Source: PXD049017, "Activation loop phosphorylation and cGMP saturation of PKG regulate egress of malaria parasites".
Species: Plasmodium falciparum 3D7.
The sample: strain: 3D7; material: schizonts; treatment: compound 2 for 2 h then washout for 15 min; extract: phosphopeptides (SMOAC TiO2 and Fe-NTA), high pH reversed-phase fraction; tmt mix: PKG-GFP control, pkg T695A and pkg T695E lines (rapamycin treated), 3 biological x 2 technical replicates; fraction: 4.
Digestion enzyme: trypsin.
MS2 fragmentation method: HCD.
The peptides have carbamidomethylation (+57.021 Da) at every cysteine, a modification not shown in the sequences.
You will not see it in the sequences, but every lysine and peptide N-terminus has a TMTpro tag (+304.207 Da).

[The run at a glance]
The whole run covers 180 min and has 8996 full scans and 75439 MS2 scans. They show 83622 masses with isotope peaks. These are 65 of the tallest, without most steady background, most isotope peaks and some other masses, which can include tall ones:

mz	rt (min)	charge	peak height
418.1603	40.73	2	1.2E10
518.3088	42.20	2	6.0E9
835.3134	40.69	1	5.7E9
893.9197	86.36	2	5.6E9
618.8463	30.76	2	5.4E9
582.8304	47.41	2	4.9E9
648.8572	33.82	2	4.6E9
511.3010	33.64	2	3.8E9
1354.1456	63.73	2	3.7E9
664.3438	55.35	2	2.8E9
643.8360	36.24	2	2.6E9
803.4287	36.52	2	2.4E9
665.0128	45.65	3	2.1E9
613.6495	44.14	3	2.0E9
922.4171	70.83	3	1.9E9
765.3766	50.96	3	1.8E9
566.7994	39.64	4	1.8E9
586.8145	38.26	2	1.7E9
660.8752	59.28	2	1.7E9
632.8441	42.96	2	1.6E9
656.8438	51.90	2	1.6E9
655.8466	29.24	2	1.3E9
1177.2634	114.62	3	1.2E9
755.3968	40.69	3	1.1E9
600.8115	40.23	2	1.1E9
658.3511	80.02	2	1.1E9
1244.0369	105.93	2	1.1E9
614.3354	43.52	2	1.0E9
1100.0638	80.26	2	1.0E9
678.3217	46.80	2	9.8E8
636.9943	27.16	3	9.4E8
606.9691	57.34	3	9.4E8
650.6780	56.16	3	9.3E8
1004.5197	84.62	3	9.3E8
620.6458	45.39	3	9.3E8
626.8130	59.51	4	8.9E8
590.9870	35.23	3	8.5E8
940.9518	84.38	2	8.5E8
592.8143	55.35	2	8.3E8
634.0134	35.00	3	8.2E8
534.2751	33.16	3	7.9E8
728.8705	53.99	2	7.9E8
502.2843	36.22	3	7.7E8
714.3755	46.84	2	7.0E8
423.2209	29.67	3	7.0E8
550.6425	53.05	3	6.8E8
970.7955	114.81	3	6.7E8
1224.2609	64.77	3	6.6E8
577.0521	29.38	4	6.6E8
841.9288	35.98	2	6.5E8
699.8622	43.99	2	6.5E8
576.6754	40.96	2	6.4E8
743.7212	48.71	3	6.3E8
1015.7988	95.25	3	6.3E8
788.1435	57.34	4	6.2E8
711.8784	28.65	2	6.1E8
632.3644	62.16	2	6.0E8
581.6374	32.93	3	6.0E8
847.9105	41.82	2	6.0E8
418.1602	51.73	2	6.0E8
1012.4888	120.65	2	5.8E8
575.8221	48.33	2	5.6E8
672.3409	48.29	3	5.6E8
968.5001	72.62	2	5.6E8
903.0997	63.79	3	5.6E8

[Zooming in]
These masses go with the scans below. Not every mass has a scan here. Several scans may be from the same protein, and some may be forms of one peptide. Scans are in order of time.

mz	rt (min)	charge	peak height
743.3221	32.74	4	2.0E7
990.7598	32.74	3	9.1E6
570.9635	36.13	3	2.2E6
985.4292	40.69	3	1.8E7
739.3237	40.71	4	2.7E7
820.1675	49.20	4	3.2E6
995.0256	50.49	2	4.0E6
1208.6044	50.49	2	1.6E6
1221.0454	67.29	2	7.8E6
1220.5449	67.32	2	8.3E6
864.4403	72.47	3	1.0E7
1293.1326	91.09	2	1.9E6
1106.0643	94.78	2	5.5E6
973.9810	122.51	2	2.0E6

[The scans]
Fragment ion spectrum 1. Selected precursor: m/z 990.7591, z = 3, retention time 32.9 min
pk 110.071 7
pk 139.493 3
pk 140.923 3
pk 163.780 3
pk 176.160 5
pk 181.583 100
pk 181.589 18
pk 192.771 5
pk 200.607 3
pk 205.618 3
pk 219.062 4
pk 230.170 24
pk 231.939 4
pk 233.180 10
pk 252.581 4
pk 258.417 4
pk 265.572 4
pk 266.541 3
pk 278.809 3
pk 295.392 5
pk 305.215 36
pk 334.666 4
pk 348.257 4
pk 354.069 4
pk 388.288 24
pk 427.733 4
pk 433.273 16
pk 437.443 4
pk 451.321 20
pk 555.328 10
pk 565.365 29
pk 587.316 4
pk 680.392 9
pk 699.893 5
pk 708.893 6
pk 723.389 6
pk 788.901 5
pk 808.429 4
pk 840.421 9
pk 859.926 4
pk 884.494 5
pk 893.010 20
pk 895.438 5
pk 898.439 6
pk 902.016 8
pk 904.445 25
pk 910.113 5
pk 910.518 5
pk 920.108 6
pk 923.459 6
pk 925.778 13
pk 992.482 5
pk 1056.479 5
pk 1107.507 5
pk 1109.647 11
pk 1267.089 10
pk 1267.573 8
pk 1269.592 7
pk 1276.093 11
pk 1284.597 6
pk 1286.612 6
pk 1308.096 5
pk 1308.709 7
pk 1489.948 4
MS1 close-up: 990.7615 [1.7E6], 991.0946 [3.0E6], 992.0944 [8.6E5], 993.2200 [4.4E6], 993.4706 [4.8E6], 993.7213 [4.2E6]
Peptide call: QKEDS[+79.9663]EHCNS[+79.9663]M[+15.9949]CDNK
Confidence in the match: 99%
From: Protein phosphatase PPM12, putative (PF3D7_0704800, Q8IC22)
What each peak is:
pk 110.071 7 imm(H)
pk 139.493 3 unassigned
pk 140.923 3 unassigned
pk 163.780 3 unassigned
pk 176.160 5 unassigned
pk 181.583 100 unassigned
pk 181.589 18 unassigned
pk 192.771 5 unassigned
pk 200.607 3 unassigned
pk 205.618 3 unassigned
pk 219.062 4 unassigned
pk 230.170 24 unassigned
pk 231.939 4 unassigned
pk 233.180 10 unassigned
pk 252.581 4 unassigned
pk 258.417 4 unassigned
pk 265.572 4 unassigned
pk 266.541 3 unassigned
pk 278.809 3 unassigned
pk 295.392 5 unassigned
pk 305.215 36 tag ion
pk 334.666 4 unassigned
pk 348.257 4 unassigned
pk 354.069 4 unassigned
pk 388.288 24 unassigned
pk 427.733 4 unassigned
pk 433.273 16 b1
pk 437.443 4 unassigned
pk 451.321 20 y1
pk 555.328 10 b4(2+)
pk 565.365 29 y2
pk 587.316 4 unassigned
pk 680.392 9 y3
pk 699.893 5 unassigned
pk 708.893 6 unassigned
pk 723.389 6 unassigned
pk 788.901 5 unassigned
pk 808.429 4 unassigned
pk 840.421 9 y4
pk 859.926 4 b9-H3PO4(2+)
pk 884.494 5 unassigned
pk 893.010 20 unassigned
pk 895.438 5 unassigned
pk 898.439 6 unassigned
pk 902.016 8 unassigned
pk 904.445 25 unassigned
pk 910.113 5 unassigned
pk 910.518 5 unassigned
pk 920.108 6 unassigned
pk 923.459 6 y5-CH4SO
pk 925.778 13 unassigned
pk 992.482 5 unassigned
pk 1056.479 5 y6-H3PO4
pk 1107.507 5 unassigned
pk 1109.647 11 b4
pk 1267.089 10 unassigned
pk 1267.573 8 unassigned
pk 1269.592 7 unassigned
pk 1276.093 11 unassigned
pk 1284.597 6 unassigned
pk 1286.612 6 unassigned
pk 1308.096 5 unassigned
pk 1308.709 7 unassigned
pk 1489.948 4 unassigned

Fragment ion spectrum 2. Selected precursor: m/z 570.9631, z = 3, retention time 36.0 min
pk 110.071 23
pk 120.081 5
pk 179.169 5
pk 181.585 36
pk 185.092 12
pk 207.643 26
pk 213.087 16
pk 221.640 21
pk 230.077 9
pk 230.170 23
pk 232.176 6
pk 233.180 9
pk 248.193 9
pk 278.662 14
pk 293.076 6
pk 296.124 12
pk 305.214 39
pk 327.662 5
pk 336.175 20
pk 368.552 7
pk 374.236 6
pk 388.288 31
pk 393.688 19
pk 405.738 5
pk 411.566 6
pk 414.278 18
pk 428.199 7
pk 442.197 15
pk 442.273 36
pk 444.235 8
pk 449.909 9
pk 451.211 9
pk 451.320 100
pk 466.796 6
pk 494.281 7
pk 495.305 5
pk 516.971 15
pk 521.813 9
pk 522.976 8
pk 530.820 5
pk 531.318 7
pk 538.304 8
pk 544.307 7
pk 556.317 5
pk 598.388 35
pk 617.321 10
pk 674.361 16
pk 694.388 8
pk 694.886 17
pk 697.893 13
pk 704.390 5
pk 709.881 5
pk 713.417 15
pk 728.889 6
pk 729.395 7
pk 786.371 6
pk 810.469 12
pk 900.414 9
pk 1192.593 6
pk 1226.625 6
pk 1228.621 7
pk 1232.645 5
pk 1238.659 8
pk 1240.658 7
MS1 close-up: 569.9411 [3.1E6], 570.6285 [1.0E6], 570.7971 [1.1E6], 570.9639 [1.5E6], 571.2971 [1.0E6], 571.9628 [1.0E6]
Peptide call: HNDDNPDFK via the M+1 peak
Confidence in the match: 99%
From: Aminopeptidase P (APP, A0A144A2H0)
What each peak is:
pk 110.071 23 imm(H)
pk 120.081 5 imm(F)
pk 179.169 5 unassigned
pk 181.585 36 unassigned
pk 185.092 12 int(PD-CO)
pk 207.643 26 unassigned
pk 213.087 16 int(PD)
pk 221.640 21 b1(2+)
pk 230.077 9 int(ND)
pk 230.170 23 unassigned
pk 232.176 6 unassigned
pk 233.180 9 unassigned
pk 248.193 9 unassigned
pk 278.662 14 b2(2+)
pk 293.076 6 unassigned
pk 296.124 12 unassigned
pk 305.214 39 tag ion
pk 327.662 5 b3-NH3(2+)
pk 336.175 20 b3(2+)
pk 368.552 7 unassigned
pk 374.236 6 unassigned
pk 388.288 31 unassigned
pk 393.688 19 b4(2+)
pk 405.738 5 y4(2+)
pk 411.566 6 unassigned
pk 414.278 18 a1
pk 428.199 7 unassigned
pk 442.197 15 b5-NH3(2+)
pk 442.273 36 b1
pk 444.235 8 unassigned
pk 449.909 9 unassigned
pk 451.211 9 unassigned
pk 451.320 100 y1
pk 466.796 6 unassigned
pk 494.281 7 unassigned
pk 495.305 5 unassigned
pk 516.971 15 unassigned
pk 521.813 9 unassigned
pk 522.976 8 unassigned
pk 530.820 5 unassigned
pk 531.318 7 unassigned
pk 538.304 8 b2-H2O
pk 544.307 7 unassigned
pk 556.317 5 b2
pk 598.388 35 y2
pk 617.321 10 unassigned
pk 674.361 16 unassigned
pk 694.388 8 unassigned
pk 694.886 17 unassigned
pk 697.893 13 unassigned
pk 704.390 5 unassigned
pk 709.881 5 unassigned
pk 713.417 15 y3
pk 728.889 6 unassigned
pk 729.395 7 unassigned
pk 786.371 6 b4
pk 810.469 12 y4
pk 900.414 9 b5
pk 1192.593 6 unassigned
pk 1226.625 6 unassigned
pk 1228.621 7 unassigned
pk 1232.645 5 unassigned
pk 1238.659 8 unassigned
pk 1240.658 7 unassigned

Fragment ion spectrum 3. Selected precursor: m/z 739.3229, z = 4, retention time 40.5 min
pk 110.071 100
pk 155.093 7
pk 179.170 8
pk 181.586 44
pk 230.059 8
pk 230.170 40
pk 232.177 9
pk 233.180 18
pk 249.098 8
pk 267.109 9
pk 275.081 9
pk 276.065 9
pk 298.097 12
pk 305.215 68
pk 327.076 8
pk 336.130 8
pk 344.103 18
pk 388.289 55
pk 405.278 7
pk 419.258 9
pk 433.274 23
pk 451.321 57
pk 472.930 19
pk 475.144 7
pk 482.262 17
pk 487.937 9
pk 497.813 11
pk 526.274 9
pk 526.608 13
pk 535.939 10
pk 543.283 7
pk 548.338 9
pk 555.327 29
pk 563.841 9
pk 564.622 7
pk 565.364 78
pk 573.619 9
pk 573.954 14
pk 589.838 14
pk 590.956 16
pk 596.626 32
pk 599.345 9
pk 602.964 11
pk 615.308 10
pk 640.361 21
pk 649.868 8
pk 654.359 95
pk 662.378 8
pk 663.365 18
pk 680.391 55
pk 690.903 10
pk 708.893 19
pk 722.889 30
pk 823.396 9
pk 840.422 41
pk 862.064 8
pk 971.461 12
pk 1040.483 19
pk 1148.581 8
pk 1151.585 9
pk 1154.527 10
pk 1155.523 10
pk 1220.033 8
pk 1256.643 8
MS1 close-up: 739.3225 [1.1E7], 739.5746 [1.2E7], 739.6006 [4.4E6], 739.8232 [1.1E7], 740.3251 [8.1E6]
Against scan 1, the neutral mass is about 15.99 Da lighter. Recurring here: that scan's b1, b4(2+), y1, y2, y3 and y4.
Peptide call: QKEDS[+79.9663]EHCNS[+79.9663]MCDNK
Confidence in the match: 99%
From: Protein phosphatase PPM12, putative (PF3D7_0704800, Q8IC22)
What each peak is:
pk 110.071 100 imm(H)
pk 155.093 7 unassigned
pk 179.170 8 unassigned
pk 181.586 44 unassigned
pk 230.059 8 unassigned
pk 230.170 40 unassigned
pk 232.177 9 unassigned
pk 233.180 18 unassigned
pk 249.098 8 int(EH-H2O)
pk 267.109 9 int(EH)
pk 275.081 9 int(CN)
pk 276.065 9 int(CD)
pk 298.097 12 int(HC)
pk 305.215 68 tag ion
pk 327.076 8 unassigned
pk 336.130 8 unassigned
pk 344.103 18 unassigned
pk 388.289 55 unassigned
pk 405.278 7 a1
pk 419.258 9 unassigned
pk 433.274 23 b1
pk 451.321 57 y1
pk 472.930 19 unassigned
pk 475.144 7 unassigned
pk 482.262 17 unassigned
pk 487.937 9 unassigned
pk 497.813 11 b3(2+)
pk 526.274 9 unassigned
pk 526.608 13 unassigned
pk 535.939 10 unassigned
pk 543.283 7 unassigned
pk 548.338 9 y2-NH3
pk 555.327 29 b4(2+)
pk 563.841 9 unassigned
pk 564.622 7 unassigned
pk 565.364 78 y2
pk 573.619 9 unassigned
pk 573.954 14 unassigned
pk 589.838 14 b5-H3PO4(2+)
pk 590.956 16 unassigned
pk 596.626 32 unassigned
pk 599.345 9 unassigned
pk 602.964 11 unassigned
pk 615.308 10 unassigned
pk 640.361 21 unassigned
pk 649.868 8 unassigned
pk 654.359 95 b6-H3PO4(2+)
pk 662.378 8 y3-H2O
pk 663.365 18 y3-NH3
pk 680.391 55 y3
pk 690.903 10 unassigned
pk 708.893 19 unassigned
pk 722.889 30 b7-H3PO4(2+)
pk 823.396 9 y4-NH3
pk 840.422 41 y4
pk 862.064 8 unassigned
pk 971.461 12 y5
pk 1040.483 19 y6-H3PO4
pk 1148.581 8 unassigned
pk 1151.585 9 unassigned
pk 1154.527 10 y7-H3PO4
pk 1155.523 10 y7-H3PO4 13C
pk 1220.033 8 unassigned
pk 1256.643 8 unassigned

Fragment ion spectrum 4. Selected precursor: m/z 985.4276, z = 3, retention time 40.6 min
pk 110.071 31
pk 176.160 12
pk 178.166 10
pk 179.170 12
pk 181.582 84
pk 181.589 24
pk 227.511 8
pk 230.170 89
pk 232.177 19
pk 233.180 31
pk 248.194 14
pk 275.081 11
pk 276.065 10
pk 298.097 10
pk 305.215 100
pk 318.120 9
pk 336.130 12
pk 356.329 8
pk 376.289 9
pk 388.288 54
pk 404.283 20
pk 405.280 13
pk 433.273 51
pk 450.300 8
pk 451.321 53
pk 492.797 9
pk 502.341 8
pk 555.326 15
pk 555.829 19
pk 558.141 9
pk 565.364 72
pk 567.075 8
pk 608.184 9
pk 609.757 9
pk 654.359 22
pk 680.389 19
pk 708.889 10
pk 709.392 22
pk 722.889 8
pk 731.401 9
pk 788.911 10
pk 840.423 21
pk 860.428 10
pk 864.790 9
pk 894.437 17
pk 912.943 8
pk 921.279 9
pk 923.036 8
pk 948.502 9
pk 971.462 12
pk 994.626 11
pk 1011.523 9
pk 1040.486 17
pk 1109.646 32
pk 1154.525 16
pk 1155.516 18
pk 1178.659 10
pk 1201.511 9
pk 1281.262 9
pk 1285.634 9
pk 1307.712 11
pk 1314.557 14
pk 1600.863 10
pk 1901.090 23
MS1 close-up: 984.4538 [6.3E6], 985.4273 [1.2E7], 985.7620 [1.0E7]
Same neutral mass as scan 3, in a different charge state and at about the same time. The peaks in common include scan 3's b1, b4(2+), y1, y2, y3, y4 and y5.
Peptide call: QKEDS[+79.9663]EHCNS[+79.9663]MCDNK
Confidence in the match: 99%
From: Protein phosphatase PPM12, putative (PF3D7_0704800, Q8IC22)
What each peak is:
pk 110.071 31 imm(H)
pk 176.160 12 unassigned
pk 178.166 10 unassigned
pk 179.170 12 unassigned
pk 181.582 84 unassigned
pk 181.589 24 unassigned
pk 227.511 8 unassigned
pk 230.170 89 unassigned
pk 232.177 19 unassigned
pk 233.180 31 unassigned
pk 248.194 14 unassigned
pk 275.081 11 unassigned
pk 276.065 10 unassigned
pk 298.097 10 unassigned
pk 305.215 100 tag ion
pk 318.120 9 unassigned
pk 336.130 12 unassigned
pk 356.329 8 unassigned
pk 376.289 9 unassigned
pk 388.288 54 unassigned
pk 404.283 20 unassigned
pk 405.280 13 a1
pk 433.273 51 b1
pk 450.300 8 unassigned
pk 451.321 53 y1
pk 492.797 9 unassigned
pk 502.341 8 unassigned
pk 555.326 15 b4(2+)
pk 555.829 19 b4(2+) 13C
pk 558.141 9 unassigned
pk 565.364 72 y2
pk 567.075 8 unassigned
pk 608.184 9 unassigned
pk 609.757 9 unassigned
pk 654.359 22 b6-H3PO4(2+)
pk 680.389 19 y3
pk 708.889 10 unassigned
pk 709.392 22 unassigned
pk 722.889 8 b7-H3PO4(2+)
pk 731.401 9 unassigned
pk 788.911 10 unassigned
pk 840.423 21 y4
pk 860.428 10 unassigned
pk 864.790 9 unassigned
pk 894.437 17 unassigned
pk 912.943 8 unassigned
pk 921.279 9 unassigned
pk 923.036 8 unassigned
pk 948.502 9 unassigned
pk 971.462 12 y5
pk 994.626 11 b3
pk 1011.523 9 unassigned
pk 1040.486 17 y6-H3PO4
pk 1109.646 32 b4
pk 1154.525 16 y7-H3PO4
pk 1155.516 18 unassigned
pk 1178.659 10 b5-H3PO4
pk 1201.511 9 unassigned
pk 1281.262 9 unassigned
pk 1285.634 9 unassigned
pk 1307.712 11 b6-H3PO4
pk 1314.557 14 y8-H3PO4
pk 1600.863 10 unassigned
pk 1901.090 23 unassigned

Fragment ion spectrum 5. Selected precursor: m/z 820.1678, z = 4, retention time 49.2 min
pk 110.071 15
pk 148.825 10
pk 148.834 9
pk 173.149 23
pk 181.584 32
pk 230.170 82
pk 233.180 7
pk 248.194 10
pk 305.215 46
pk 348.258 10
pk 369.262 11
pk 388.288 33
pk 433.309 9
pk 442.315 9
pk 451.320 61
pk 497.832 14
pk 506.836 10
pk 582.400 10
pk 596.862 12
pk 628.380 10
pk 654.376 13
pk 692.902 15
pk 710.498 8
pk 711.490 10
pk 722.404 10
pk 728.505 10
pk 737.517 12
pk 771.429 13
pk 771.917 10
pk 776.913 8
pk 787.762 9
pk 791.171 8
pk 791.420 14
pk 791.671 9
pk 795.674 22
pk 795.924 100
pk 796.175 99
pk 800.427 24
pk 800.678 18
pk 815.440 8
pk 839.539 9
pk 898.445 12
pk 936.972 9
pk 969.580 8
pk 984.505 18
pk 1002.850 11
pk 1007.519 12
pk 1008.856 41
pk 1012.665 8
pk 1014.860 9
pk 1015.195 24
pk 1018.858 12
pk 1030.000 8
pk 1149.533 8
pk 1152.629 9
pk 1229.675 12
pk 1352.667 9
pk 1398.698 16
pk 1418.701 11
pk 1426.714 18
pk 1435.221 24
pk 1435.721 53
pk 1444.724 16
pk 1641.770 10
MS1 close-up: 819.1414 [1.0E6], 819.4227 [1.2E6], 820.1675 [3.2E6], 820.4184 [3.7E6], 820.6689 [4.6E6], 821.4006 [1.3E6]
Peptide call: unassigned

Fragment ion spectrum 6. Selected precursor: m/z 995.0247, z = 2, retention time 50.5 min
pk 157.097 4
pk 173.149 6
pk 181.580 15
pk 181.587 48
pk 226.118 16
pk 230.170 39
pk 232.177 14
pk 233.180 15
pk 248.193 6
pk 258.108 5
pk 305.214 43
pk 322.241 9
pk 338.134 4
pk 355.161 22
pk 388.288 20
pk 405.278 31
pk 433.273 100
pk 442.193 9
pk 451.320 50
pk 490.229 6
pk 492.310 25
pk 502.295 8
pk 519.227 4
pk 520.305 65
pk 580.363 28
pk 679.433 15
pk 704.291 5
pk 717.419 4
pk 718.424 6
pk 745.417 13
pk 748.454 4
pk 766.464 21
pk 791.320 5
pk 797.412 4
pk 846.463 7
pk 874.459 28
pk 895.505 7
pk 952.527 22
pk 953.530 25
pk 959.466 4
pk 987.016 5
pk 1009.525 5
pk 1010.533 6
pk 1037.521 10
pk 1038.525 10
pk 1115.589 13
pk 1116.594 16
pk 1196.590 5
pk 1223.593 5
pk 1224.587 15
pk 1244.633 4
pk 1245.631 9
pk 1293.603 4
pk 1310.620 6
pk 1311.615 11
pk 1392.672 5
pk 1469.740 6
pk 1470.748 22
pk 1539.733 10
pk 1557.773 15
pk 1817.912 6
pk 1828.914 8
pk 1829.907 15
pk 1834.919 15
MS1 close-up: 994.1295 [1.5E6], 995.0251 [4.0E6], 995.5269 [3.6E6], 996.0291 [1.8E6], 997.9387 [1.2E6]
Peptide call: QSPQEYGESVEK
Confidence in the match: 99%
From: Aminopeptidase P (APP, A0A144A2H0)
What each peak is:
pk 157.097 4 unassigned
pk 173.149 6 unassigned
pk 181.580 15 unassigned
pk 181.587 48 unassigned
pk 226.118 16 int(PQ)
pk 230.170 39 unassigned
pk 232.177 14 unassigned
pk 233.180 15 unassigned
pk 248.193 6 unassigned
pk 258.108 5 int(QE)
pk 305.214 43 tag ion
pk 322.241 9 unassigned
pk 338.134 4 unassigned
pk 355.161 22 int(PQE)
pk 388.288 20 unassigned
pk 405.278 31 a1
pk 433.273 100 b1
pk 442.193 9 int(SPQE)
pk 451.320 50 y1
pk 490.229 6 unassigned
pk 492.310 25 a2
pk 502.295 8 b2-H2O
pk 519.227 4 unassigned
pk 520.305 65 b2
pk 580.363 28 y2
pk 679.433 15 y3
pk 704.291 5 int(PQEYGE)
pk 717.419 4 a4
pk 718.424 6 unassigned
pk 745.417 13 b4
pk 748.454 4 y4-H2O
pk 766.464 21 y4
pk 791.320 5 unassigned
pk 797.412 4 unassigned
pk 846.463 7 a5
pk 874.459 28 b5
pk 895.505 7 y5
pk 952.527 22 y6
pk 953.530 25 y6 13C
pk 959.466 4 unassigned
pk 987.016 5 unassigned
pk 1009.525 5 a6
pk 1010.533 6 unassigned
pk 1037.521 10 b6
pk 1038.525 10 b6 13C
pk 1115.589 13 y7
pk 1116.594 16 y7 13C
pk 1196.590 5 unassigned
pk 1223.593 5 b8
pk 1224.587 15 unassigned
pk 1244.633 4 y8
pk 1245.631 9 unassigned
pk 1293.603 4 b9-NH3
pk 1310.620 6 b9
pk 1311.615 11 unassigned
pk 1392.672 5 b10-NH3
pk 1469.740 6 y10
pk 1470.748 22 unassigned
pk 1539.733 10 unassigned
pk 1557.773 15 unassigned
pk 1817.912 6 unassigned
pk 1828.914 8 unassigned
pk 1829.907 15 unassigned
pk 1834.919 15 unassigned

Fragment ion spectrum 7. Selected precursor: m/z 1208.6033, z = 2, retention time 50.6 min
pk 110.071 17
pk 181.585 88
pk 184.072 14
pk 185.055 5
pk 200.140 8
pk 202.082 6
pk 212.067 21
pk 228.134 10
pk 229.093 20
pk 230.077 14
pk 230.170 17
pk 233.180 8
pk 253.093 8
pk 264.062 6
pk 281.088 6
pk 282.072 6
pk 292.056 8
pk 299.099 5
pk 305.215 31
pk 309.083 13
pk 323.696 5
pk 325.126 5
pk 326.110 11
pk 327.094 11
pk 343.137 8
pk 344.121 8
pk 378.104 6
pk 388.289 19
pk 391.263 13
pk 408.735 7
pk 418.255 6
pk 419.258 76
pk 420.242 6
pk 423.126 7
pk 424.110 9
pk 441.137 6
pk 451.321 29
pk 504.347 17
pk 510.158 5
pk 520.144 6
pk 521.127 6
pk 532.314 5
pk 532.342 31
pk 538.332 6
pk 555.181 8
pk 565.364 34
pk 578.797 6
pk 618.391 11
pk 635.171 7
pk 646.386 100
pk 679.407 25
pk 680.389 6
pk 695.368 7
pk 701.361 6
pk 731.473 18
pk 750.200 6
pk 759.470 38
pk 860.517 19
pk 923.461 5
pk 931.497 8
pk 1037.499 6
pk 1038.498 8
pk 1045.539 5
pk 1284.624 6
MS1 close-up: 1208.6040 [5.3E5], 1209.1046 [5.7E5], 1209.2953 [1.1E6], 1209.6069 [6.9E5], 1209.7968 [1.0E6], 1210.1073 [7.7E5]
Peptide call: NFENNNLSENQENNK
Confidence in the match: 90%
From: Aminopeptidase P (APP, A0A144A2H0)
What each peak is:
pk 110.071 17 unassigned
pk 181.585 88 unassigned
pk 184.072 14 unassigned
pk 185.055 5 unassigned
pk 200.140 8 unassigned
pk 202.082 6 unassigned
pk 212.067 21 unassigned
pk 228.134 10 unassigned
pk 229.093 20 unassigned
pk 230.077 14 unassigned
pk 230.170 17 unassigned
pk 233.180 8 unassigned
pk 253.093 8 unassigned
pk 264.062 6 unassigned
pk 281.088 6 unassigned
pk 282.072 6 unassigned
pk 292.056 8 unassigned
pk 299.099 5 unassigned
pk 305.215 31 tag ion
pk 309.083 13 unassigned
pk 323.696 5 unassigned
pk 325.126 5 unassigned
pk 326.110 11 unassigned
pk 327.094 11 unassigned
pk 343.137 8 int(NNN)
pk 344.121 8 unassigned
pk 378.104 6 unassigned
pk 388.289 19 unassigned
pk 391.263 13 a1
pk 408.735 7 unassigned
pk 418.255 6 unassigned
pk 419.258 76 b1
pk 420.242 6 unassigned
pk 423.126 7 unassigned
pk 424.110 9 unassigned
pk 441.137 6 unassigned
pk 451.321 29 y1
pk 504.347 17 unassigned
pk 510.158 5 unassigned
pk 520.144 6 unassigned
pk 521.127 6 unassigned
pk 532.314 5 unassigned
pk 532.342 31 unassigned
pk 538.332 6 a2
pk 555.181 8 unassigned
pk 565.364 34 y2
pk 578.797 6 unassigned
pk 618.391 11 unassigned
pk 635.171 7 unassigned
pk 646.386 100 unassigned
pk 679.407 25 y3
pk 680.389 6 unassigned
pk 695.368 7 b3
pk 701.361 6 unassigned
pk 731.473 18 unassigned
pk 750.200 6 unassigned
pk 759.470 38 unassigned
pk 860.517 19 unassigned
pk 923.461 5 b5
pk 931.497 8 unassigned
pk 1037.499 6 b6
pk 1038.498 8 b6 13C
pk 1045.539 5 unassigned
pk 1284.624 6 unassigned

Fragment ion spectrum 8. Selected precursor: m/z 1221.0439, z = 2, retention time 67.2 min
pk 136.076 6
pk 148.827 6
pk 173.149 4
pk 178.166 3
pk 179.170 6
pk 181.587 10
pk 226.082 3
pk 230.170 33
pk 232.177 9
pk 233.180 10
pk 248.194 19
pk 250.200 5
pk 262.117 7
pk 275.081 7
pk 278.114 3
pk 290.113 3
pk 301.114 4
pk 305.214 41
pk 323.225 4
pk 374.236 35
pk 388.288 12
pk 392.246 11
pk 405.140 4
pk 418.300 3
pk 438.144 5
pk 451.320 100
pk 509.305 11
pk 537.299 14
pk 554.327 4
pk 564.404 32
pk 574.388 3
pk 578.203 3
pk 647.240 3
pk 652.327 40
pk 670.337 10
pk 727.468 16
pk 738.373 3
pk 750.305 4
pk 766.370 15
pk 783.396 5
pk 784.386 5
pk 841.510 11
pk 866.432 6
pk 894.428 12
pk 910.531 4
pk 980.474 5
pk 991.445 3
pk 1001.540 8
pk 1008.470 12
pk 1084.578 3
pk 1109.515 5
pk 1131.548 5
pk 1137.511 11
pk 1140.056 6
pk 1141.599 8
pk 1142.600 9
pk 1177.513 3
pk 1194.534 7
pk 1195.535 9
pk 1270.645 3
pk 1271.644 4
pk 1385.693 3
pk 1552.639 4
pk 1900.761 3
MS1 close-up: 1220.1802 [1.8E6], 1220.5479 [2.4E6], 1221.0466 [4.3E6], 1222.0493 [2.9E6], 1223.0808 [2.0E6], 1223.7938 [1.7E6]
Peptide call: S[+79.9663]YDNQNEGM[+15.9949]CNYIK via the M+1 peak
Confidence in the match: 65%
Not ruled out: other (35%)
From: Uncharacterized protein (PF3D7_0724700, C0H4P2), if the peptide is right
What each peak is:
pk 136.076 6 imm(Y)
pk 148.827 6 unassigned
pk 173.149 4 unassigned
pk 178.166 3 unassigned
pk 179.170 6 unassigned
pk 181.587 10 unassigned
pk 226.082 3 unassigned
pk 230.170 33 unassigned
pk 232.177 9 unassigned
pk 233.180 10 unassigned
pk 248.194 19 unassigned
pk 250.200 5 unassigned
pk 262.117 7 unassigned
pk 275.081 7 int(CN)
pk 278.114 3 int(NY)
pk 290.113 3 unassigned
pk 301.114 4 int(NEG)
pk 305.214 41 tag ion
pk 323.225 4 unassigned
pk 374.236 35 unassigned
pk 388.288 12 unassigned
pk 392.246 11 unassigned
pk 405.140 4 unassigned
pk 418.300 3 unassigned
pk 438.144 5 int(CNY)
pk 451.320 100 y1
pk 509.305 11 unassigned
pk 537.299 14 b2-H3PO4
pk 554.327 4 unassigned
pk 564.404 32 y2
pk 574.388 3 unassigned
pk 578.203 3 unassigned
pk 647.240 3 unassigned
pk 652.327 40 b3-H3PO4
pk 670.337 10 unassigned
pk 727.468 16 y3
pk 738.373 3 unassigned
pk 750.305 4 b3
pk 766.370 15 b4-H3PO4
pk 783.396 5 unassigned
pk 784.386 5 unassigned
pk 841.510 11 y4
pk 866.432 6 unassigned
pk 894.428 12 b5-H3PO4
pk 910.531 4 unassigned
pk 980.474 5 unassigned
pk 991.445 3 unassigned
pk 1001.540 8 y5
pk 1008.470 12 b6-H3PO4
pk 1084.578 3 y6-CH4SO
pk 1109.515 5 unassigned
pk 1131.548 5 y6-NH3
pk 1137.511 11 b7-H3PO4
pk 1140.056 6 unassigned
pk 1141.599 8 y7-CH4SO
pk 1142.600 9 y7-CH4SO 13C
pk 1177.513 3 unassigned
pk 1194.534 7 b8-H3PO4
pk 1195.535 9 b8-H3PO4 13C
pk 1270.645 3 y8-CH4SO
pk 1271.644 4 y8-CH4SO 13C
pk 1385.693 3 unassigned
pk 1552.639 4 unassigned
pk 1900.761 3 unassigned

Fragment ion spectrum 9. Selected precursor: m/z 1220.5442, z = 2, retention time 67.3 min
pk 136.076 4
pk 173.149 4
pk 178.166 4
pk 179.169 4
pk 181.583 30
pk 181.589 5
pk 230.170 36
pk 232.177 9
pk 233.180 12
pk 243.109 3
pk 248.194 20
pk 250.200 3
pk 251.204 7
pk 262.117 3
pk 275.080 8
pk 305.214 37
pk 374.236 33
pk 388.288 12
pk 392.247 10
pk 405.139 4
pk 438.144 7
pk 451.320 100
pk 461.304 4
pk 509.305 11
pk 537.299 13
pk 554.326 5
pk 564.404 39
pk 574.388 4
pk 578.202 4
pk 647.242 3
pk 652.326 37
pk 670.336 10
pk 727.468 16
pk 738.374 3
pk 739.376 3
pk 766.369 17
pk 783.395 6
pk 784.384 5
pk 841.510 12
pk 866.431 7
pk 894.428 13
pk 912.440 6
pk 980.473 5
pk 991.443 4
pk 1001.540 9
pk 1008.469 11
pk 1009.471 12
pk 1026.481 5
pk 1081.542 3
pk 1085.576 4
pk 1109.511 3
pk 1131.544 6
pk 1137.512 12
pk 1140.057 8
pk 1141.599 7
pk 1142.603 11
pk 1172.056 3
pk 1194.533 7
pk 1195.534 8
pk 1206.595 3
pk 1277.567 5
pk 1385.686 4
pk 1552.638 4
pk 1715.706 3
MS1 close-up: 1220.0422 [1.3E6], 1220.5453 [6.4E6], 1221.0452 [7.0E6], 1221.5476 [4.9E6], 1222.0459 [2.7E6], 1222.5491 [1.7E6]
Peptide call: S[+79.9663]YDNQNEGM[+15.9949]CNYIK
Confidence in the match: 99%
From: Uncharacterized protein (PF3D7_0724700, C0H4P2)
What each peak is:
pk 136.076 4 imm(Y)
pk 173.149 4 unassigned
pk 178.166 4 unassigned
pk 179.169 4 unassigned
pk 181.583 30 unassigned
pk 181.589 5 unassigned
pk 230.170 36 unassigned
pk 232.177 9 unassigned
pk 233.180 12 unassigned
pk 243.109 3 int(NQ)
pk 248.194 20 unassigned
pk 250.200 3 unassigned
pk 251.204 7 unassigned
pk 262.117 3 unassigned
pk 275.080 8 int(CN)
pk 305.214 37 tag ion
pk 374.236 33 unassigned
pk 388.288 12 unassigned
pk 392.247 10 unassigned
pk 405.139 4 unassigned
pk 438.144 7 int(CNY)
pk 451.320 100 y1
pk 461.304 4 unassigned
pk 509.305 11 unassigned
pk 537.299 13 b2-H3PO4
pk 554.326 5 unassigned
pk 564.404 39 y2
pk 574.388 4 unassigned
pk 578.202 4 unassigned
pk 647.242 3 unassigned
pk 652.326 37 b3-H3PO4
pk 670.336 10 unassigned
pk 727.468 16 y3
pk 738.374 3 unassigned
pk 739.376 3 unassigned
pk 766.369 17 b4-H3PO4
pk 783.395 6 unassigned
pk 784.384 5 unassigned
pk 841.510 12 y4
pk 866.431 7 unassigned
pk 894.428 13 b5-H3PO4
pk 912.440 6 unassigned
pk 980.473 5 unassigned
pk 991.443 4 unassigned
pk 1001.540 9 y5
pk 1008.469 11 b6-H3PO4
pk 1009.471 12 b6-H3PO4 13C
pk 1026.481 5 unassigned
pk 1081.542 3 unassigned
pk 1085.576 4 unassigned
pk 1109.511 3 unassigned
pk 1131.544 6 y6-NH3
pk 1137.512 12 b7-H3PO4
pk 1140.057 8 unassigned
pk 1141.599 7 y7-CH4SO
pk 1142.603 11 unassigned
pk 1172.056 3 unassigned
pk 1194.533 7 b8-H3PO4
pk 1195.534 8 b8-H3PO4 13C
pk 1206.595 3 unassigned
pk 1277.567 5 unassigned
pk 1385.686 4 unassigned
pk 1552.638 4 unassigned
pk 1715.706 3 unassigned

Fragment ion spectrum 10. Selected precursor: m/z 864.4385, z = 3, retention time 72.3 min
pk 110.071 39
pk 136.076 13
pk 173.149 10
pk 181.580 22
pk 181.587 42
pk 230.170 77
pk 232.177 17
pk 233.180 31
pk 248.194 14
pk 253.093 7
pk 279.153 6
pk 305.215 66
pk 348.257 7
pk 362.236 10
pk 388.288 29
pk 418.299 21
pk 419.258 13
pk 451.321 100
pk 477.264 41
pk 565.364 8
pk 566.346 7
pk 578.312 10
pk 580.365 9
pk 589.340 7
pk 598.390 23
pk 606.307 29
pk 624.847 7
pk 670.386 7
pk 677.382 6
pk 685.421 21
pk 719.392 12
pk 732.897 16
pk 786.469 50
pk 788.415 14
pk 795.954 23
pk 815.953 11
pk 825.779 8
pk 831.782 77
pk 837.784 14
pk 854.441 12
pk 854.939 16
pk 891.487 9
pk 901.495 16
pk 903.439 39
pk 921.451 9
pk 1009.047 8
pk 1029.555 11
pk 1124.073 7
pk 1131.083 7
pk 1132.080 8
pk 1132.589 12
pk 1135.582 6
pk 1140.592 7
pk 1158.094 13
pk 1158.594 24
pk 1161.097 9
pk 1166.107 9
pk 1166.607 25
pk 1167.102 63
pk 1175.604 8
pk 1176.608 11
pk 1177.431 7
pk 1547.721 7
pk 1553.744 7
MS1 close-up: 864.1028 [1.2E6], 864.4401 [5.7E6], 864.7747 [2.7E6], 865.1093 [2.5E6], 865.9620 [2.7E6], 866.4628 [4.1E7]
Peptide call: GDEIS[+79.9663]DKEQDTSFK
Confidence in the match: 99%
From: Uncharacterized protein (PF3D7_1402800, Q8IM62)
What each peak is:
pk 110.071 39 unassigned
pk 136.076 13 unassigned
pk 173.149 10 unassigned
pk 181.580 22 unassigned
pk 181.587 42 unassigned
pk 230.170 77 unassigned
pk 232.177 17 unassigned
pk 233.180 31 unassigned
pk 248.194 14 unassigned
pk 253.093 7 unassigned
pk 279.153 6 unassigned
pk 305.215 66 tag ion
pk 348.257 7 unassigned
pk 362.236 10 b1
pk 388.288 29 unassigned
pk 418.299 21 unassigned
pk 419.258 13 unassigned
pk 451.321 100 y1
pk 477.264 41 b2
pk 565.364 8 unassigned
pk 566.346 7 unassigned
pk 578.312 10 a3
pk 580.365 9 unassigned
pk 589.340 7 unassigned
pk 598.390 23 y2
pk 606.307 29 b3
pk 624.847 7 unassigned
pk 670.386 7 unassigned
pk 677.382 6 int(DKE)
pk 685.421 21 y3
pk 719.392 12 b4
pk 732.897 16 b8-H3PO4(2+)
pk 786.469 50 y4
pk 788.415 14 b5-H3PO4
pk 795.954 23 y8(2+)
pk 815.953 11 unassigned
pk 825.779 8 unassigned
pk 831.782 77 p-H3PO4(3+)
pk 837.784 14 unassigned
pk 854.441 12 b10-H3PO4(2+)
pk 854.939 16 b10-H3PO4(2+) 13C
pk 891.487 9 unassigned
pk 901.495 16 y5
pk 903.439 39 unassigned
pk 921.451 9 unassigned
pk 1009.047 8 y12-H3PO4(2+)
pk 1029.555 11 y6
pk 1124.073 7 unassigned
pk 1131.083 7 unassigned
pk 1132.080 8 unassigned
pk 1132.589 12 unassigned
pk 1135.582 6 unassigned
pk 1140.592 7 y7-H2O
pk 1158.094 13 unassigned
pk 1158.594 24 y7
pk 1161.097 9 unassigned
pk 1166.107 9 unassigned
pk 1166.607 25 unassigned
pk 1167.102 63 unassigned
pk 1175.604 8 unassigned
pk 1176.608 11 unassigned
pk 1177.431 7 unassigned
pk 1547.721 7 unassigned
pk 1553.744 7 unassigned

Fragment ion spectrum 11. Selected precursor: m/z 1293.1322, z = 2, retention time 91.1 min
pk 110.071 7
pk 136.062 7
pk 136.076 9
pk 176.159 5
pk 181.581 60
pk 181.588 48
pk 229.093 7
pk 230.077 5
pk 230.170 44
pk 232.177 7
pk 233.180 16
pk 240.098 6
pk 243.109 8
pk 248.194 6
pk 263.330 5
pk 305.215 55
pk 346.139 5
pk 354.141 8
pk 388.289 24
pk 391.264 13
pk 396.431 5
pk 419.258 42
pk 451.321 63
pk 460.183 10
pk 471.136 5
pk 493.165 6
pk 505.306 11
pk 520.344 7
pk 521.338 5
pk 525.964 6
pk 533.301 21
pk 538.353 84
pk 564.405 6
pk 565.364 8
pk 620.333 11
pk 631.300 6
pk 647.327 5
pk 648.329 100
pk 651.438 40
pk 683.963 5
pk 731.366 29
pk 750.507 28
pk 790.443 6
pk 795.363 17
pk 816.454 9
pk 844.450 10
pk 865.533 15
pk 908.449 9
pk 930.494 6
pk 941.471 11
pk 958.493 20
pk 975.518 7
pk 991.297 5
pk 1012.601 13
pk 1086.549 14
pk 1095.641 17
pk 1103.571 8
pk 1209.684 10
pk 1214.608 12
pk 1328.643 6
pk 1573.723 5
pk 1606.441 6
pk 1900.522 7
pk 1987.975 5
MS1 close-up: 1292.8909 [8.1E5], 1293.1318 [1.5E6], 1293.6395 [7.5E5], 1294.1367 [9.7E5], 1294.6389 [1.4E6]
Peptide call: NNDM[+15.9949]LNQQNT[+79.9663]FDVISK
Confidence in the match: 99%
From: Protein phosphatase PPM12, putative (PF3D7_0704800, Q8IC22)
What each peak is:
pk 110.071 7 unassigned
pk 136.062 7 unassigned
pk 136.076 9 unassigned
pk 176.159 5 unassigned
pk 181.581 60 unassigned
pk 181.588 48 unassigned
pk 229.093 7 unassigned
pk 230.077 5 int(ND)
pk 230.170 44 unassigned
pk 232.177 7 unassigned
pk 233.180 16 unassigned
pk 240.098 6 unassigned
pk 243.109 8 int(NQ)
pk 248.194 6 unassigned
pk 263.330 5 unassigned
pk 305.215 55 tag ion
pk 346.139 5 unassigned
pk 354.141 8 unassigned
pk 388.289 24 unassigned
pk 391.264 13 a1
pk 396.431 5 unassigned
pk 419.258 42 b1
pk 451.321 63 y1
pk 460.183 10 unassigned
pk 471.136 5 unassigned
pk 493.165 6 unassigned
pk 505.306 11 a2
pk 520.344 7 y2-H2O
pk 521.338 5 unassigned
pk 525.964 6 unassigned
pk 533.301 21 b2
pk 538.353 84 y2
pk 564.405 6 unassigned
pk 565.364 8 unassigned
pk 620.333 11 a3
pk 631.300 6 b3-NH3
pk 647.327 5 unassigned
pk 648.329 100 b3
pk 651.438 40 y3
pk 683.963 5 unassigned
pk 731.366 29 b4-CH4SO
pk 750.507 28 y4
pk 790.443 6 unassigned
pk 795.363 17 b4
pk 816.454 9 unassigned
pk 844.450 10 b5-CH4SO
pk 865.533 15 y5
pk 908.449 9 b5
pk 930.494 6 unassigned
pk 941.471 11 unassigned
pk 958.493 20 b6-CH4SO
pk 975.518 7 unassigned
pk 991.297 5 unassigned
pk 1012.601 13 y6
pk 1086.549 14 b7-CH4SO
pk 1095.641 17 y7-H3PO4
pk 1103.571 8 unassigned
pk 1209.684 10 y8-H3PO4
pk 1214.608 12 b8-CH4SO
pk 1328.643 6 unassigned
pk 1573.723 5 unassigned
pk 1606.441 6 unassigned
pk 1900.522 7 unassigned
pk 1987.975 5 unassigned

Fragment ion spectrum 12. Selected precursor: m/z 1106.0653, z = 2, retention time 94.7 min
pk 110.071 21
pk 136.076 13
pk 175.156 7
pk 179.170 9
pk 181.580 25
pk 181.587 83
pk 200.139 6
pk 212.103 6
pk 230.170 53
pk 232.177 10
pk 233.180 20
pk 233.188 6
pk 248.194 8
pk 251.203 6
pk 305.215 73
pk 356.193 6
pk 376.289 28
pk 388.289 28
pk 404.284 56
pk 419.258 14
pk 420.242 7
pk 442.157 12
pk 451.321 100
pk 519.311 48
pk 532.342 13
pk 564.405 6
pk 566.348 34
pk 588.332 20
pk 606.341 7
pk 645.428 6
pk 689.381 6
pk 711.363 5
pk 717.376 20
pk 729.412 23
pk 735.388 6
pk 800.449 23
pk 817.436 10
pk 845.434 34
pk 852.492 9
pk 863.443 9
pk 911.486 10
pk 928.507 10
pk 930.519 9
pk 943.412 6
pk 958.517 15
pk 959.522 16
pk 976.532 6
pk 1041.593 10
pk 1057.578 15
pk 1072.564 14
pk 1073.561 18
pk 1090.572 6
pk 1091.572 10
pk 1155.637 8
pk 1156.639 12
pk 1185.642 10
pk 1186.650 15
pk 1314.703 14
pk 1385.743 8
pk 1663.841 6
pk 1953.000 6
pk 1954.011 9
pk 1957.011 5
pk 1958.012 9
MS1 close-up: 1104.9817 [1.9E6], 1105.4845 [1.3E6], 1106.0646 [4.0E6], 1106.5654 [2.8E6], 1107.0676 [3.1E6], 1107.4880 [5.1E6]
Peptide call: VDS[+79.9663]EQINLQAYDK
Confidence in the match: 99%
From: Uncharacterized protein (PF3D7_1402800, Q8IM62)
What each peak is:
pk 110.071 21 unassigned
pk 136.076 13 imm(Y)
pk 175.156 7 unassigned
pk 179.170 9 unassigned
pk 181.580 25 unassigned
pk 181.587 83 unassigned
pk 200.139 6 unassigned
pk 212.103 6 unassigned
pk 230.170 53 unassigned
pk 232.177 10 unassigned
pk 233.180 20 unassigned
pk 233.188 6 unassigned
pk 248.194 8 unassigned
pk 251.203 6 unassigned
pk 305.215 73 tag ion
pk 356.193 6 int(QIN)
pk 376.289 28 a1
pk 388.289 28 unassigned
pk 404.284 56 b1
pk 419.258 14 unassigned
pk 420.242 7 unassigned
pk 442.157 12 unassigned
pk 451.321 100 y1
pk 519.311 48 b2
pk 532.342 13 unassigned
pk 564.405 6 unassigned
pk 566.348 34 y2
pk 588.332 20 b3-H3PO4
pk 606.341 7 unassigned
pk 645.428 6 unassigned
pk 689.381 6 unassigned
pk 711.363 5 unassigned
pk 717.376 20 b4-H3PO4
pk 729.412 23 y3
pk 735.388 6 unassigned
pk 800.449 23 y4
pk 817.436 10 unassigned
pk 845.434 34 b5-H3PO4
pk 852.492 9 unassigned
pk 863.443 9 unassigned
pk 911.486 10 y5-NH3
pk 928.507 10 y5
pk 930.519 9 unassigned
pk 943.412 6 b5
pk 958.517 15 b6-H3PO4
pk 959.522 16 b6-H3PO4 13C
pk 976.532 6 unassigned
pk 1041.593 10 y6
pk 1057.578 15 unassigned
pk 1072.564 14 b7-H3PO4
pk 1073.561 18 b7-H3PO4 13C
pk 1090.572 6 unassigned
pk 1091.572 10 unassigned
pk 1155.637 8 y7
pk 1156.639 12 unassigned
pk 1185.642 10 b8-H3PO4
pk 1186.650 15 b8-H3PO4 13C
pk 1314.703 14 unassigned
pk 1385.743 8 unassigned
pk 1663.841 6 unassigned
pk 1953.000 6 unassigned
pk 1954.011 9 unassigned
pk 1957.011 5 unassigned
pk 1958.012 9 unassigned

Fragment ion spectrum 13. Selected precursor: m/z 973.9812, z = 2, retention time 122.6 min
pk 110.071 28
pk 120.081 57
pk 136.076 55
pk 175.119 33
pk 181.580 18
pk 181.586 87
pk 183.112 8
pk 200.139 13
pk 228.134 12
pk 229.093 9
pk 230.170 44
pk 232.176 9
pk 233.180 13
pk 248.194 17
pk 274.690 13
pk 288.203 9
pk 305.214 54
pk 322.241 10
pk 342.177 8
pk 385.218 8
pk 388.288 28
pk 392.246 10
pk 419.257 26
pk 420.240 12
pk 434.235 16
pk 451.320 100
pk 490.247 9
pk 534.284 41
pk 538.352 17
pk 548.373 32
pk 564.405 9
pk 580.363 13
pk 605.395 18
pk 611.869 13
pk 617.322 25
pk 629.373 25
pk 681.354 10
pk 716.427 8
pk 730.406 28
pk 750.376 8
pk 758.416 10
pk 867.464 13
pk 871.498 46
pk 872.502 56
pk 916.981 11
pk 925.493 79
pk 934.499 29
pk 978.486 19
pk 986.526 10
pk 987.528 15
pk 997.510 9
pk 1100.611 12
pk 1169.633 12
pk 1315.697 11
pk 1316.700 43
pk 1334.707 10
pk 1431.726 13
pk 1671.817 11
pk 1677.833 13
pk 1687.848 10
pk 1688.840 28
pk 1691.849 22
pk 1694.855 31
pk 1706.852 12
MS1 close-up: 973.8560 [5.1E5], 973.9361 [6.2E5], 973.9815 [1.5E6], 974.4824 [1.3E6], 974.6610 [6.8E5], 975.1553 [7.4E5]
Peptide call: NDFS[+79.9663]IDIELNNIR
Confidence in the match: 99%
From: Protein phosphatase PPM12, putative (PF3D7_0704800, Q8IC22)
What each peak is:
pk 110.071 28 unassigned
pk 120.081 57 imm(F)
pk 136.076 55 unassigned
pk 175.119 33 y1
pk 181.580 18 unassigned
pk 181.586 87 unassigned
pk 183.112 8 unassigned
pk 200.139 13 unassigned
pk 228.134 12 unassigned
pk 229.093 9 unassigned
pk 230.170 44 unassigned
pk 232.176 9 unassigned
pk 233.180 13 unassigned
pk 248.194 17 unassigned
pk 274.690 13 unassigned
pk 288.203 9 y2
pk 305.214 54 tag ion
pk 322.241 10 unassigned
pk 342.177 8 int(LNN)
pk 385.218 8 y3-NH3
pk 388.288 28 unassigned
pk 392.246 10 unassigned
pk 419.257 26 b1
pk 420.240 12 unassigned
pk 434.235 16 unassigned
pk 451.320 100 unassigned
pk 490.247 9 unassigned
pk 534.284 41 b2
pk 538.352 17 unassigned
pk 548.373 32 unassigned
pk 564.405 9 unassigned
pk 580.363 13 unassigned
pk 605.395 18 unassigned
pk 611.869 13 unassigned
pk 617.322 25 unassigned
pk 629.373 25 y5
pk 681.354 10 b3
pk 716.427 8 unassigned
pk 730.406 28 unassigned
pk 750.376 8 b4-H3PO4
pk 758.416 10 y6
pk 867.464 13 unassigned
pk 871.498 46 y7
pk 872.502 56 unassigned
pk 916.981 11 unassigned
pk 925.493 79 unassigned
pk 934.499 29 unassigned
pk 978.486 19 b6-H3PO4
pk 986.526 10 y8
pk 987.528 15 unassigned
pk 997.510 9 unassigned
pk 1100.611 12 unassigned
pk 1169.633 12 unassigned
pk 1315.697 11 y11-H3PO4
pk 1316.700 43 unassigned
pk 1334.707 10 unassigned
pk 1431.726 13 unassigned
pk 1671.817 11 unassigned
pk 1677.833 13 unassigned
pk 1687.848 10 unassigned
pk 1688.840 28 unassigned
pk 1691.849 22 unassigned
pk 1694.855 31 unassigned
pk 1706.852 12 unassigned

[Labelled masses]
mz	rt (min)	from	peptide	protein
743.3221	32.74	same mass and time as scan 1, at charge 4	QKEDS[+79.9663]EHCNS[+79.9663]M[+15.9949]CDNK	Protein phosphatase PPM12, putative (Q8IC22)
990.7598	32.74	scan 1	QKEDS[+79.9663]EHCNS[+79.9663]M[+15.9949]CDNK	Protein phosphatase PPM12, putative (Q8IC22)
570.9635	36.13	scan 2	HNDDNPDFK via the M+1 peak	APP
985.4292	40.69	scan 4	QKEDS[+79.9663]EHCNS[+79.9663]MCDNK	Protein phosphatase PPM12, putative (Q8IC22)
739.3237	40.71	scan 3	QKEDS[+79.9663]EHCNS[+79.9663]MCDNK	Protein phosphatase PPM12, putative (Q8IC22)
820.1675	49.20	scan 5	not assigned	-
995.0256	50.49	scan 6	QSPQEYGESVEK	APP
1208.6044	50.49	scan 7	NFENNNLSENQENNK	APP
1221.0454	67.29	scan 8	S[+79.9663]YDNQNEGM[+15.9949]CNYIK via the M+1 peak (uncertain)	Uncharacterized protein (C0H4P2), if the peptide is right
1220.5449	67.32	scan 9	S[+79.9663]YDNQNEGM[+15.9949]CNYIK	Uncharacterized protein (C0H4P2)
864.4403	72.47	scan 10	GDEIS[+79.9663]DKEQDTSFK	Uncharacterized protein (Q8IM62)
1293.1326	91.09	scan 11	NNDM[+15.9949]LNQQNT[+79.9663]FDVISK	Protein phosphatase PPM12, putative (Q8IC22)
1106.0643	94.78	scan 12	VDS[+79.9663]EQINLQAYDK	Uncharacterized protein (Q8IM62)
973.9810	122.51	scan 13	NDFS[+79.9663]IDIELNNIR	Protein phosphatase PPM12, putative (Q8IC22)

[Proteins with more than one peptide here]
- Scans 1, 3, 4, 11 and 13: 3 peptides of Protein phosphatase PPM12, putative (PF3D7_0704800, Q8IC22). These scans cover residues 1054-1068, 1109-1124 and 1130-1142 of its 1297 residues.
- Scans 2, 6 and 7: 3 peptides of Aminopeptidase P (APP, A0A144A2H0). These scans cover residues 84-98, 430-438 and 752-763 of its 777 residues.
- Scans 10 and 12: 2 peptides of Uncharacterized protein (PF3D7_1402800, Q8IM62). These scans cover residues 725-737 and 969-982 of its 1511 residues.